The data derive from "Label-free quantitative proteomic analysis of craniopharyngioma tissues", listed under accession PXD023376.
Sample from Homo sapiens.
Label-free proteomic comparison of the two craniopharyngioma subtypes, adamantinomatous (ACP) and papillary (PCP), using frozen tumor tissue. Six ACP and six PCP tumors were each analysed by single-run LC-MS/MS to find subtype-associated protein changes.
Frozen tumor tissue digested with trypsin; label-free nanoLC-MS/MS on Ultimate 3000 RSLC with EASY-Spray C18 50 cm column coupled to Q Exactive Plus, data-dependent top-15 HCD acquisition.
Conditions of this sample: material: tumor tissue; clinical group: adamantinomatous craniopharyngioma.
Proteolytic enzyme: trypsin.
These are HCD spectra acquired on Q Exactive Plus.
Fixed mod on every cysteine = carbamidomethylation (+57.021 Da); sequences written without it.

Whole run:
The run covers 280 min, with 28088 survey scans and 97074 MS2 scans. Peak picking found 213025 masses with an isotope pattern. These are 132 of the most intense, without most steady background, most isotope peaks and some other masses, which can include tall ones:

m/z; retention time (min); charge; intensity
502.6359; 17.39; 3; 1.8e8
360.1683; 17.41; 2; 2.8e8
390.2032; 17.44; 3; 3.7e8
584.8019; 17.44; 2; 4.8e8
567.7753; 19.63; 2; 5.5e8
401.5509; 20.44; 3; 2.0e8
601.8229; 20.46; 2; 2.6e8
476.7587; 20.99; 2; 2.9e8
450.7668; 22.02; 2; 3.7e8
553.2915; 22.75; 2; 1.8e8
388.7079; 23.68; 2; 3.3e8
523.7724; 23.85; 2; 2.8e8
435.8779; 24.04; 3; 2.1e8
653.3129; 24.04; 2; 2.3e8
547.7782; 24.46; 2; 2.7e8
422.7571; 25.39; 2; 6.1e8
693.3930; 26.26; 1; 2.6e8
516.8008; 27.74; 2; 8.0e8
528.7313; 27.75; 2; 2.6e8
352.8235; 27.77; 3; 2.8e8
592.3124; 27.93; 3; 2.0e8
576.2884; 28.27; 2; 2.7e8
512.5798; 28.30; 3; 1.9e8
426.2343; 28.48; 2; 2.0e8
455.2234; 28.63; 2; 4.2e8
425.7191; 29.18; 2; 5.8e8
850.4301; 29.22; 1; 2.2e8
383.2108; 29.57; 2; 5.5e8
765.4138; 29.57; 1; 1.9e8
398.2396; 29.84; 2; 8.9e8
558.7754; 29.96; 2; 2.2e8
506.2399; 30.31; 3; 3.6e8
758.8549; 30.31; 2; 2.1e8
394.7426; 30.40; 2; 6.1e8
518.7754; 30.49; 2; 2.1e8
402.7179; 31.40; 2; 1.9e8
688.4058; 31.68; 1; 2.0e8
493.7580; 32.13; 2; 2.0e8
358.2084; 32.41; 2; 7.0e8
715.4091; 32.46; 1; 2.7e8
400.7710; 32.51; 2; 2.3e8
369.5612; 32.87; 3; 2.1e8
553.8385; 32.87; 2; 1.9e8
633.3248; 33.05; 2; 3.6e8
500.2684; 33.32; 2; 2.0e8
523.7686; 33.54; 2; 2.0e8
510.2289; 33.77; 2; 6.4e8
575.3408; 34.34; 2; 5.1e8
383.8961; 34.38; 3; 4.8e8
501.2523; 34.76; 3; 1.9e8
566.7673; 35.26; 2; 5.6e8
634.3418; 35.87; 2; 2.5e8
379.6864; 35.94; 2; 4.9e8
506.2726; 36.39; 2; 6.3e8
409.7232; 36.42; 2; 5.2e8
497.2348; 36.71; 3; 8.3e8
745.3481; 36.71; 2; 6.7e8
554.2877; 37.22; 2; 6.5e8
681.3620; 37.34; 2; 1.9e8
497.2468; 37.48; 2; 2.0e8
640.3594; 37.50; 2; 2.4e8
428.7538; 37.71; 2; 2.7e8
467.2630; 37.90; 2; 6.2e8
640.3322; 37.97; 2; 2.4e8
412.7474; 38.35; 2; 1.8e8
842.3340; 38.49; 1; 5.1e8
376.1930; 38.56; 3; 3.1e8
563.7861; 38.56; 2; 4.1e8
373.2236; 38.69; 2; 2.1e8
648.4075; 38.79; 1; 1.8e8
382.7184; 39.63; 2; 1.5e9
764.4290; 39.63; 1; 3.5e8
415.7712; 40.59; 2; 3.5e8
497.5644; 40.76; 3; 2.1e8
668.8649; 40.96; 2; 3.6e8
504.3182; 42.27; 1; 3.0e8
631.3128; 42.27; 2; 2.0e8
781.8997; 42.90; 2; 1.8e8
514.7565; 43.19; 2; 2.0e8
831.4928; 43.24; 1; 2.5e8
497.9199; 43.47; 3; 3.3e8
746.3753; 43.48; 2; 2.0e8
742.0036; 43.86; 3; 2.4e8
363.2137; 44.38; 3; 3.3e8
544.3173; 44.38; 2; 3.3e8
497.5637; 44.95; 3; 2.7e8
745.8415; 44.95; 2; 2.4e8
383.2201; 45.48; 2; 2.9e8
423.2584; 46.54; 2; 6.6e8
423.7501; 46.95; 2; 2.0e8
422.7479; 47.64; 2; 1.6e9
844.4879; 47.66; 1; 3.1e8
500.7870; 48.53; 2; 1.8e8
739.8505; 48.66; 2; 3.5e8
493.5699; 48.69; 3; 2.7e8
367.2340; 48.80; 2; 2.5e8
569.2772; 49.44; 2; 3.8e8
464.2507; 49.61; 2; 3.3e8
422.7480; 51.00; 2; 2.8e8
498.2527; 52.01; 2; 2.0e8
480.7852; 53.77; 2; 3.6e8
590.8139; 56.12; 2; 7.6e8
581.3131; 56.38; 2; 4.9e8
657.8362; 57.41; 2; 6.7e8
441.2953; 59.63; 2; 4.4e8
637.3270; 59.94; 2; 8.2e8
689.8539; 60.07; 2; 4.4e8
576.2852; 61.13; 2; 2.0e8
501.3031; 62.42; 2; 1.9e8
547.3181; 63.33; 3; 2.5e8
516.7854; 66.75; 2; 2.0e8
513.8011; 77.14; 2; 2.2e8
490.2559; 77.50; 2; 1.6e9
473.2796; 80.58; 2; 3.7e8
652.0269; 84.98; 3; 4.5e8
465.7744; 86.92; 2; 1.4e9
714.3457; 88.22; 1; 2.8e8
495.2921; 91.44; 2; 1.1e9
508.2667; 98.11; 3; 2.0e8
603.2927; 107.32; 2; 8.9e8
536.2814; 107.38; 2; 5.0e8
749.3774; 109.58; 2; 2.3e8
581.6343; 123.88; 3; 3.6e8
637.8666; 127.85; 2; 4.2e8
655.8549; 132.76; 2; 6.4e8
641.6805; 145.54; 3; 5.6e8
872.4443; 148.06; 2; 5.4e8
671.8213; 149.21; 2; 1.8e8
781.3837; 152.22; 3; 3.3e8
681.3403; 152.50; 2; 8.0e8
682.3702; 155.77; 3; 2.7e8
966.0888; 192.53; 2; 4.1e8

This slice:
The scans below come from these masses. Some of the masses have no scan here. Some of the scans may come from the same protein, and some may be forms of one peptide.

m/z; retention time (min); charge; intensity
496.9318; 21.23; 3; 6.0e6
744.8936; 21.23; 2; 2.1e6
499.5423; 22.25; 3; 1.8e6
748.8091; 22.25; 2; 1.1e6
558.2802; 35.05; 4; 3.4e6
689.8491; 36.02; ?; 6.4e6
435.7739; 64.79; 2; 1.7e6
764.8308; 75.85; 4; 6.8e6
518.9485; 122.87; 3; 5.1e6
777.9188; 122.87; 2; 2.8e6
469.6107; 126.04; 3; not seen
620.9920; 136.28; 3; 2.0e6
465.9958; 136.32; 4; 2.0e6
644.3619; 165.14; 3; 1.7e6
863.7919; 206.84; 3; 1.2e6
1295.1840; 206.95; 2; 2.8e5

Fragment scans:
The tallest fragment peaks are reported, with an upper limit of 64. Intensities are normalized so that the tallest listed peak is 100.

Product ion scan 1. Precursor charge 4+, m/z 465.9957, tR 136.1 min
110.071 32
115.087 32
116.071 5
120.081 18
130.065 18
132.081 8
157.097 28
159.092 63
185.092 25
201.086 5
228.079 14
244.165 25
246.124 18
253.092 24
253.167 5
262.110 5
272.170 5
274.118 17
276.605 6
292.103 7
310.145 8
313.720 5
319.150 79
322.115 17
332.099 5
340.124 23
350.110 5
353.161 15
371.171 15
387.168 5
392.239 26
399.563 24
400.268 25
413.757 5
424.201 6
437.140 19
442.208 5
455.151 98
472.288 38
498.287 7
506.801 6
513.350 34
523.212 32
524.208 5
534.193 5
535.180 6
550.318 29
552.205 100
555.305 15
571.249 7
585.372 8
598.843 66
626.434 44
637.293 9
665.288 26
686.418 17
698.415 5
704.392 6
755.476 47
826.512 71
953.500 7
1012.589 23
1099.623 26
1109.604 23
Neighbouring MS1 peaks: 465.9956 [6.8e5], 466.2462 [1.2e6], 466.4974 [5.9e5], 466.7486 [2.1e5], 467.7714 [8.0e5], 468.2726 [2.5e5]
Assignment: DSHDPLPSWAELLRPK [98%]
Protein: Pre-B-cell leukemia transcription factor-interacting protein 1 (PBXIP1, Q96AQ6)
Annotation: 244.17 [y2] | 400.27 [y3] | 513.35 [y4] | 626.43 [y5] | 313.72 [y5(2+)] | 755.48 [y6] | 826.51 [y7] | 413.76 [y7(2+)] | 1012.59 [y8] | 506.80 [y8(2+)] | 1099.62 [y9] | 550.32 [y9(2+)] | 598.84 [y10(2+)] | 399.56 [y10(3+)] | 340.12 [b3] | 455.15 [b4] | 228.08 [b4(2+)] | 552.21 [b5] | 276.61 [b5(2+)] | 665.29 [b6] | 498.29 [y8-NH3(2+)] | 322.12 [b3-H2O] | 437.14 [b4-H2O] | 534.19 [b5-H2O] | 524.21 [a5] | 637.29 [a6] | 157.10 [internal PS-CO] | 185.09 [internal PS] | 201.09 [internal AE] | 246.12 [internal SW-CO] | 253.09 [internal HD] | 274.12 [internal SW] | 353.16 [internal PSW-H2O] | 371.17 [internal PSW] | 387.17 [internal WAE] | 442.21 [internal PSWA] | 571.25 [internal PSWAE] | 110.07 [Imm-H] | 159.09 [Imm-W]

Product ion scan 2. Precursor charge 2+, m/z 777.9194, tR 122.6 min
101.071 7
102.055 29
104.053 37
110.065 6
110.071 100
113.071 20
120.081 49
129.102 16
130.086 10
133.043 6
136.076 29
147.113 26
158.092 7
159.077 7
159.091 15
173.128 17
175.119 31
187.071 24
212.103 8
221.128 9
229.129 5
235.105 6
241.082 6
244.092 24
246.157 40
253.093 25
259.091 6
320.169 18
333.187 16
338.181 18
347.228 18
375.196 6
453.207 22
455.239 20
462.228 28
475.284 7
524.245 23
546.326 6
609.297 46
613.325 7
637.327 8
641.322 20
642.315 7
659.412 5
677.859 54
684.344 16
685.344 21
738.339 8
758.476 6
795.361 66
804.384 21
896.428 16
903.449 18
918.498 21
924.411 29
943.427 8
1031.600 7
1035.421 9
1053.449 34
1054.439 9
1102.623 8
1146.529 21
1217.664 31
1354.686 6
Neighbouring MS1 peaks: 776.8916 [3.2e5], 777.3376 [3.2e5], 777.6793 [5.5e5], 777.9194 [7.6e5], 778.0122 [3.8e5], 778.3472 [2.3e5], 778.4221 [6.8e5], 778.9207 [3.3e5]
Assignment: SLHDALCVLAQTVK [99%]
Protein: T-complex protein 1 subunit beta (CCT2, P78371)
Annotation: 147.11 [y1] | 347.23 [y3] | 475.28 [y4] | 546.33 [y5] | 659.41 [y6] | 758.48 [y7] | 918.50 [y8] | 1031.60 [y9] | 1102.62 [y10] | 1217.66 [y11] | 677.86 [y12(2+)] | 338.18 [b3] | 453.21 [b4] | 524.25 [b5] | 637.33 [b6] | 896.43 [b8] | 129.10 [y1-H2O] | 130.09 [y1-NH3] | 320.17 [b3-H2O] | 173.13 [a2] | 101.07 [Imm-Q] | 110.07 [Imm-H] | 133.04 [Imm-C(cam)]

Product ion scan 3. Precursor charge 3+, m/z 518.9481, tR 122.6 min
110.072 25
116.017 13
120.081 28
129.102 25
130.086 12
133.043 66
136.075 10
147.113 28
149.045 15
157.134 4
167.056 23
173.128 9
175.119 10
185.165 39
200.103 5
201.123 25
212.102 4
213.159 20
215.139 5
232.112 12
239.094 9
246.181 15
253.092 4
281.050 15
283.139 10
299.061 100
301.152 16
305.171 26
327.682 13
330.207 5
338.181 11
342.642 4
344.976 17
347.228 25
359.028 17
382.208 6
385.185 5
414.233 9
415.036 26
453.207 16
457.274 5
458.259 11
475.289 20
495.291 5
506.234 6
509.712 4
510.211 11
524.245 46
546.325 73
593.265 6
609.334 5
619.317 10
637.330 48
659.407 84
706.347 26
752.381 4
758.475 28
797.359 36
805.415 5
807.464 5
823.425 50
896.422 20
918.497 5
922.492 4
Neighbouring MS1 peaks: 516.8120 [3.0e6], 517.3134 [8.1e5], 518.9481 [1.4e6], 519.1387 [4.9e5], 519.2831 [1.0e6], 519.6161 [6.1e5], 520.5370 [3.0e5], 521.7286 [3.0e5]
The same neutral mass as scan 2, in a different charge state and at about the same time. Shared peaks include that scan's b8, y1, y3, y4, y5, y6, y7 and y8.
Assignment: SLHDALCVLAQTVK [99%]
Protein: T-complex protein 1 subunit beta (CCT2, P78371)
Annotation: 147.11 [y1] | 246.18 [y2] | 347.23 [y3] | 475.29 [y4] | 546.33 [y5] | 659.41 [y6] | 330.21 [y6(2+)] | 758.48 [y7] | 918.50 [y8] | 609.33 [y11(2+)] | 201.12 [b2] | 338.18 [b3] | 453.21 [b4] | 524.25 [b5] | 637.33 [b6] | 797.36 [b7] | 896.42 [b8] | 129.10 [y1-H2O] | 130.09 [y1-NH3] | 457.27 [y4-H2O] | 458.26 [y4-NH3] | 506.23 [b5-H2O] | 619.32 [b6-H2O] | 173.13 [a2] | 185.17 [internal VL-CO] | 200.10 [internal AQ] | 213.16 [internal VL] | 253.09 [internal HD] | 283.14 [internal AQT-H2O] | 301.15 [internal AQT] | 414.23 [internal LAQT] | 110.07 [Imm-H] | 133.04 [Imm-C(cam)]

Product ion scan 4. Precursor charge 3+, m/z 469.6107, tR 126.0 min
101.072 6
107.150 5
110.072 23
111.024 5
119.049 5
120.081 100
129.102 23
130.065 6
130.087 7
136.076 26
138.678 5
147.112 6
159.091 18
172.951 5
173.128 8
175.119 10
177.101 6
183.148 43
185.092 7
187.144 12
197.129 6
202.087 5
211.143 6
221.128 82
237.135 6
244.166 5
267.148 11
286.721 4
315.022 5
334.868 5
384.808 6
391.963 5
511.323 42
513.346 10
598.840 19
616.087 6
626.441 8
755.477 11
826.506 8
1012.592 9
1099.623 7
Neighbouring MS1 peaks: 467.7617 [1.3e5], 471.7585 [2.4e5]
Relative to scan 1, the neutral mass is about 454.14 Da lighter. Shared peaks include scan 1's y2, y4, y5, y6, y7, y8, y9 and y10(2+). Moved by the same mass: that scan's b6 to 211.14 (b2 here).
Assignment: PLPSWAELLRPK [99%]
Protein: Pre-B-cell leukemia transcription factor-interacting protein 1 (PBXIP1, Q96AQ6)
Annotation: 147.11 [y1] | 244.17 [y2] | 513.35 [y4] | 626.44 [y5] | 755.48 [y6] | 826.51 [y7] | 1012.59 [y8] | 1099.62 [y9] | 598.84 [y10(2+)] | 211.14 [b2] | 129.10 [y1-H2O] | 130.09 [y1-NH3] | 183.15 [a2] | 159.09 [Imm-W]

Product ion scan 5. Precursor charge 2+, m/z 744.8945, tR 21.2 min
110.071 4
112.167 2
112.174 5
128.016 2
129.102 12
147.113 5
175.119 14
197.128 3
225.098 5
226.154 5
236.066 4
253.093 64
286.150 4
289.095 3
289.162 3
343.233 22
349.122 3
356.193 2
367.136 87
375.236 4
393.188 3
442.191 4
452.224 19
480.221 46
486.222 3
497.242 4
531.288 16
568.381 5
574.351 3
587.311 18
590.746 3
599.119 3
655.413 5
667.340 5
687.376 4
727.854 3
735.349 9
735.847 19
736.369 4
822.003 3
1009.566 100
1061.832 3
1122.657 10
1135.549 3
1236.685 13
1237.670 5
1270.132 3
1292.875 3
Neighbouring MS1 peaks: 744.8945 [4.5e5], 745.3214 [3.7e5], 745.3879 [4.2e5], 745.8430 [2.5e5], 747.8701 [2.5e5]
Assignment: DHNIPQESPKPVK [99%]
Protein: Isoform 2 of Myosin-10 (MYH10, P35580-2) (or a close relative)
Annotation: 147.11 [y1] | 343.23 [y3] | 568.38 [y5] | 655.41 [y6] | 1009.57 [y9] | 1122.66 [y10] | 1236.69 [y11] | 687.38 [y12(2+)] | 253.09 [b2] | 367.14 [b3] | 480.22 [b4] | 129.10 [y1-H2O] | 349.12 [b3-H2O] | 225.10 [a2] | 452.22 [a4] | 197.13 [internal PV] | 226.15 [internal PK] | 442.19 [internal PQES] | 667.34 [internal PQESPK] | 110.07 [Imm-H]

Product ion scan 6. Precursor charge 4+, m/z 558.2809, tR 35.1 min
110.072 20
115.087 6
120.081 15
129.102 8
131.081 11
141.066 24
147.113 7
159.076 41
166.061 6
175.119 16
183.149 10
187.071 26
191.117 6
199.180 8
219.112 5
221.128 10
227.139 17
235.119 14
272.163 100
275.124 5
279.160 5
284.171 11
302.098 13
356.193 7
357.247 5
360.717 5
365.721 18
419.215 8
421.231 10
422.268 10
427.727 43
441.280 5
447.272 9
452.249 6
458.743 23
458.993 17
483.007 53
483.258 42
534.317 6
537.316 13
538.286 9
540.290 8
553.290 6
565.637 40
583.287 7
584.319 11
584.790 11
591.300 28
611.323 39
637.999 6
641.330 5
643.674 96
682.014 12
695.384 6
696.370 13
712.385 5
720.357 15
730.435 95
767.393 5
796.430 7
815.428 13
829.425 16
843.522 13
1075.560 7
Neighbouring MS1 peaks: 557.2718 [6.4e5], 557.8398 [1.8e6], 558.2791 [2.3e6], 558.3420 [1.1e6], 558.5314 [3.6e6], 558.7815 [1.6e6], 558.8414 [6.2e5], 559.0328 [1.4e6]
Assignment: ADDPHFRPLPTEPAEREPR [99%]
Protein: Rab effector Noc2 (RPH3AL, Q9UNE2)
Annotation: 175.12 [y1] | 279.16 [y4(2+)] | 427.73 [y7(2+)] | 591.30 [y10(2+)] | 696.37 [y12(2+)] | 565.64 [y14(3+)] | 611.32 [y15(3+)] | 643.67 [y16(3+)] | 483.01 [y16(4+)] | 682.01 [y17(3+)] | 720.36 [y18(3+)] | 187.07 [b2] | 302.10 [b3] | 540.29 [y4-NH3] | 419.22 [y7-NH3(2+)] | 159.08 [a2] | 538.29 [internal PHFR] | 110.07 [Imm-H] | 120.08 [Imm-F] | 483.26 [y16(4+)+i]

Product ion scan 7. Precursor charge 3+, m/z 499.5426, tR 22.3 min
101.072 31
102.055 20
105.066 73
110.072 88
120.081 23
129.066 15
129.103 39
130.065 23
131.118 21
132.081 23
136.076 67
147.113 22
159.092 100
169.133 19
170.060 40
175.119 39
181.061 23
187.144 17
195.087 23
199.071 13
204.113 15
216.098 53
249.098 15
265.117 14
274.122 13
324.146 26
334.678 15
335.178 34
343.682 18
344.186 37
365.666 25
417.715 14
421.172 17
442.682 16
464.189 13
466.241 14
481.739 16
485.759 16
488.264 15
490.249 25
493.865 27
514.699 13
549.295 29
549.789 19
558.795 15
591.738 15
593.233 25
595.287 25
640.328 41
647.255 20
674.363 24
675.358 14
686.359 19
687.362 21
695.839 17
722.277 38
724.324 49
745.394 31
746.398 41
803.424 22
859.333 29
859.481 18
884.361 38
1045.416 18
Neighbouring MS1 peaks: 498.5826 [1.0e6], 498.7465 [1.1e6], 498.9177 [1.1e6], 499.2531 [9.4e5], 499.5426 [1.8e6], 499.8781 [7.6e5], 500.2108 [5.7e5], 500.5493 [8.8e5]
Assignment: WQHWHEECER [99%]
Protein: Nuclear pore complex protein Nup85 (NUP85, Q9BW27)
Annotation: 175.12 [y1] | 464.19 [y3] | 593.23 [y4] | 722.28 [y5] | 859.33 [y6] | 1045.42 [y7] | 591.74 [y8(2+)] | 421.17 [y6-H2O(2+)] | 514.70 [y7-NH3(2+)] | 647.26 [y9-NH3(2+)] | 493.87 [precursor-NH3(3+)] | 101.07 [Imm-Q] | 102.06 [Imm-E] | 110.07 [Imm-H] | 159.09 [Imm-W]

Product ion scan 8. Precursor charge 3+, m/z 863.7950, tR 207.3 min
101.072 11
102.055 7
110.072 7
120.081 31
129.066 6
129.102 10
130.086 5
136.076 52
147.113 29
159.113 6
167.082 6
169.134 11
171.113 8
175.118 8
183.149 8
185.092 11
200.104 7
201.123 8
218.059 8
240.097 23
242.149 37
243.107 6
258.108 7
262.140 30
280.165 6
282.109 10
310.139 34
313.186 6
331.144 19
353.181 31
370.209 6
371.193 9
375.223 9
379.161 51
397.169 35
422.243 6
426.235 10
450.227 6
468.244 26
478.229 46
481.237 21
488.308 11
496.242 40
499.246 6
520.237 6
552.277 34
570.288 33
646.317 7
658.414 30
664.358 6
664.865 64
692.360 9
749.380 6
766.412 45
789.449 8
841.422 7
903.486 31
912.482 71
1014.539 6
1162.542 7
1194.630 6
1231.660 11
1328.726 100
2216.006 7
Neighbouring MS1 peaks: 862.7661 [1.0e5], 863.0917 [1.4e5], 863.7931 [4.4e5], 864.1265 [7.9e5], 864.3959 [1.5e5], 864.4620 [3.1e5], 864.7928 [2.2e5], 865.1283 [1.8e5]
Assignment: EQLQAPVPPDSVPSLQNMGLLLDK [99%]
Protein: Pre-B-cell leukemia transcription factor-interacting protein 1 (PBXIP1, Q96AQ6)
Annotation: 147.11 [y1] | 262.14 [y2] | 375.22 [y3] | 488.31 [y4] | 658.41 [y6] | 789.45 [y7] | 1231.66 [y11] | 1328.73 [y12] | 664.87 [y12(2+)] | 912.48 [y17(2+)] | 258.11 [b2] | 371.19 [b3] | 499.25 [b4] | 570.29 [b5] | 766.41 [b7] | 129.10 [y1-H2O] | 130.09 [y1-NH3] | 1014.54 [y9-NH3] | 240.10 [b2-H2O] | 353.18 [b3-H2O] | 481.24 [b4-H2O] | 552.28 [b5-H2O] | 749.38 [b7-NH3] | 102.06 [a1] | 167.08 [internal PS-H2O] | 171.11 [internal GL] | 185.09 [internal PS] | 200.10 [internal QA] | 201.12 [internal SL] | 242.15 [internal QL] | 243.11 [internal QN] | 310.14 [internal PPD] | 313.19 [internal LQA] | 370.21 [internal QLQ] | 397.17 [internal PPDS] | 426.24 [internal PSLQ] | 496.24 [internal PPDSV] | 101.07 [Imm-Q]

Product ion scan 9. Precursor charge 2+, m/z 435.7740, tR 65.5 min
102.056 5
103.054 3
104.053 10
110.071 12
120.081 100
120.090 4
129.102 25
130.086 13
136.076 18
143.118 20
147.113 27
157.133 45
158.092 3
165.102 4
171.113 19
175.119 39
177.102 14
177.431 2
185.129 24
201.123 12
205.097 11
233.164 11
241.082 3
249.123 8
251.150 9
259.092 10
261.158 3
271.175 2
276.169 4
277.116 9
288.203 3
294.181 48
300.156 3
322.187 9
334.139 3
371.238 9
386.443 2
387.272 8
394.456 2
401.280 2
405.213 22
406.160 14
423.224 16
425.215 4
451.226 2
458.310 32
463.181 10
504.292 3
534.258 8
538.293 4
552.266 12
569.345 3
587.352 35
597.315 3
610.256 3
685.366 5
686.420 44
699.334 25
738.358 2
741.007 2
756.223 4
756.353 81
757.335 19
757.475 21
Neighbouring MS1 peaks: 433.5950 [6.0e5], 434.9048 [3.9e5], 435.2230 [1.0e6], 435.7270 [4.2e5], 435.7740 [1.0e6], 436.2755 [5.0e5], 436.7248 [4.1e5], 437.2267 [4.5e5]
Assignment: LAVEAVLR [95%]
Protein: T-complex protein 1 subunit beta (CCT2, P78371)
Annotation: 175.12 [y1] | 288.20 [y2] | 387.27 [y3] | 458.31 [y4] | 587.35 [y5] | 294.18 [y5(2+)] | 686.42 [y6] | 185.13 [b2] | 158.09 [y1-NH3] | 271.18 [y2-NH3] | 569.35 [y5-H2O] | 157.13 [a2] | 300.16 [internal AVE] | 102.06 [Imm-E]

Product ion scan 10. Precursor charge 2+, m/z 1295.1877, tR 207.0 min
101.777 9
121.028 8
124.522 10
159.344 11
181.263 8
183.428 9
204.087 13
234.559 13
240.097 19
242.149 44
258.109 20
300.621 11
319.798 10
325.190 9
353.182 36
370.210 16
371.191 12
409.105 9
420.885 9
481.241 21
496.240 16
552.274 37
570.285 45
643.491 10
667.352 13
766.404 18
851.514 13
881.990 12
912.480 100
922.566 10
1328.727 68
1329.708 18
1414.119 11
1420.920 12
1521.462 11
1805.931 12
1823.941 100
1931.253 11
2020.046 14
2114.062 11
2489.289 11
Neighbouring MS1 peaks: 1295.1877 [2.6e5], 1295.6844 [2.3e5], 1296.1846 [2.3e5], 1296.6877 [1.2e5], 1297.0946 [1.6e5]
Same neutral mass as scan 8, at another charge and at about the same time. The peaks in common include that scan's b2, b3, b5, b7, y12 and y17(2+).
Assignment: EQLQAPVPPDSVPSLQNMGLLLDK [90%]
Protein: Pre-B-cell leukemia transcription factor-interacting protein 1 (PBXIP1, Q96AQ6)
Annotation: 1328.73 [y12] | 1823.94 [y17] | 912.48 [y17(2+)] | 2020.05 [y19] | 258.11 [b2] | 371.19 [b3] | 570.29 [b5] | 667.35 [b6] | 766.40 [b7] | 1805.93 [y17-H2O] | 240.10 [b2-H2O] | 353.18 [b3-H2O] | 481.24 [b4-H2O] | 552.27 [b5-H2O] | 242.15 [internal QL] | 370.21 [internal QLQ] | 496.24 [internal PPDSV]

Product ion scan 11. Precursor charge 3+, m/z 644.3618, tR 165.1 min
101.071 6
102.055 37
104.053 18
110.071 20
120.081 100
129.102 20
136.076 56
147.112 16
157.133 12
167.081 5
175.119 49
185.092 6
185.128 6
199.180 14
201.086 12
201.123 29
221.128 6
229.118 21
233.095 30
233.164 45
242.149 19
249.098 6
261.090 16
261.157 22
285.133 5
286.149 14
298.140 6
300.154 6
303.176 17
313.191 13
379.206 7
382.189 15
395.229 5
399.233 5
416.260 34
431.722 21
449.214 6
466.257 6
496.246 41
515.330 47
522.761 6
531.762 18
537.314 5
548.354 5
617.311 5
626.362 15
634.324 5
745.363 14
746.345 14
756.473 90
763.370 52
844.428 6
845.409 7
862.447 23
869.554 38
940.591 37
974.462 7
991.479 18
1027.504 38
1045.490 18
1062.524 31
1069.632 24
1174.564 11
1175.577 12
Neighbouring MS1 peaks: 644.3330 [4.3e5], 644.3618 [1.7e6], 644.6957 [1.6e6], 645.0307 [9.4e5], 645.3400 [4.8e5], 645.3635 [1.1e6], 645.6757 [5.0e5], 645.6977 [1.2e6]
Assignment: QHLSPAEVEAILQVIQR [99%]
Protein: Rab effector Noc2 (RPH3AL, Q9UNE2)
Annotation: 175.12 [y1] | 303.18 [y2] | 416.26 [y3] | 515.33 [y4] | 756.47 [y6] | 869.55 [y7] | 940.59 [y8] | 1069.63 [y9] | 379.21 [b3] | 634.32 [b6] | 763.37 [b7] | 382.19 [b7(2+)] | 862.45 [b8] | 431.72 [b8(2+)] | 991.48 [b9] | 496.25 [b9(2+)] | 1062.52 [b10] | 531.76 [b10(2+)] | 286.15 [y2-NH3] | 399.23 [y3-NH3] | 626.36 [y5-NH3] | 249.10 [b2-NH3] | 449.21 [b4-NH3] | 617.31 [b6-NH3] | 745.36 [b7-H2O] | 746.35 [b7-NH3] | 844.43 [b8-H2O] | 845.41 [b8-NH3] | 974.46 [b9-NH3] | 1045.49 [b10-NH3] | 522.76 [b10-H2O(2+)] | 101.07 [a1] | 157.13 [internal AI-CO] | 167.08 [internal SP-H2O] | 185.09 [internal SP] | 185.13 [internal AI] | 201.09 [internal AE] | 201.12 [internal LS] | 229.12 [internal EV] | 242.15 [internal LQ] | 298.14 [internal PAE] | 300.15 [internal AEV] | 102.06 [Imm-E] | 110.07 [Imm-H]

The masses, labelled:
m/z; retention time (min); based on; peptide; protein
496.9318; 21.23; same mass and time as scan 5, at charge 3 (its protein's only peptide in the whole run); DHNIPQESPKPVK; MYH10 (or a close relative) (rests on one peptide)
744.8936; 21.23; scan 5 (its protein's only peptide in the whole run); DHNIPQESPKPVK; MYH10 (or a close relative) (rests on one peptide)
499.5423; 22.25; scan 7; WQHWHEECER; NUP85
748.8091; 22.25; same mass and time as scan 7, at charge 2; WQHWHEECER; NUP85
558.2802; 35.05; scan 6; ADDPHFRPLPTEPAEREPR; RPH3AL
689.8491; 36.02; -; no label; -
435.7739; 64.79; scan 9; LAVEAVLR; CCT2
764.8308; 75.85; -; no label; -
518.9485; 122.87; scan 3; SLHDALCVLAQTVK; CCT2
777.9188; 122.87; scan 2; SLHDALCVLAQTVK; CCT2
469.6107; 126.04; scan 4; PLPSWAELLRPK; PBXIP1
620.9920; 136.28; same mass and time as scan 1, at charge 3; DSHDPLPSWAELLRPK; PBXIP1
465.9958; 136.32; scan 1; DSHDPLPSWAELLRPK; PBXIP1
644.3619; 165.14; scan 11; QHLSPAEVEAILQVIQR; RPH3AL
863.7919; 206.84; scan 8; EQLQAPVPPDSVPSLQNMGLLLDK; PBXIP1
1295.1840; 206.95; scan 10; EQLQAPVPPDSVPSLQNMGLLLDK; PBXIP1

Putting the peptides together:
- Scans 1, 4, 8 and 10: 3 peptides of Pre-B-cell leukemia transcription factor-interacting protein 1 (PBXIP1, Q96AQ6). These scans cover residues 251-274 and 566-581 of its 731 residues.
- Scans 2, 3 and 9: 2 peptides of T-complex protein 1 subunit beta (CCT2, P78371). These scans cover residues 182-189 and 389-402 of its 535 residues.
- Scans 6 and 11: 2 peptides of Rab effector Noc2 (RPH3AL, Q9UNE2). These scans cover residues 45-61 and 172-190 of its 315 residues.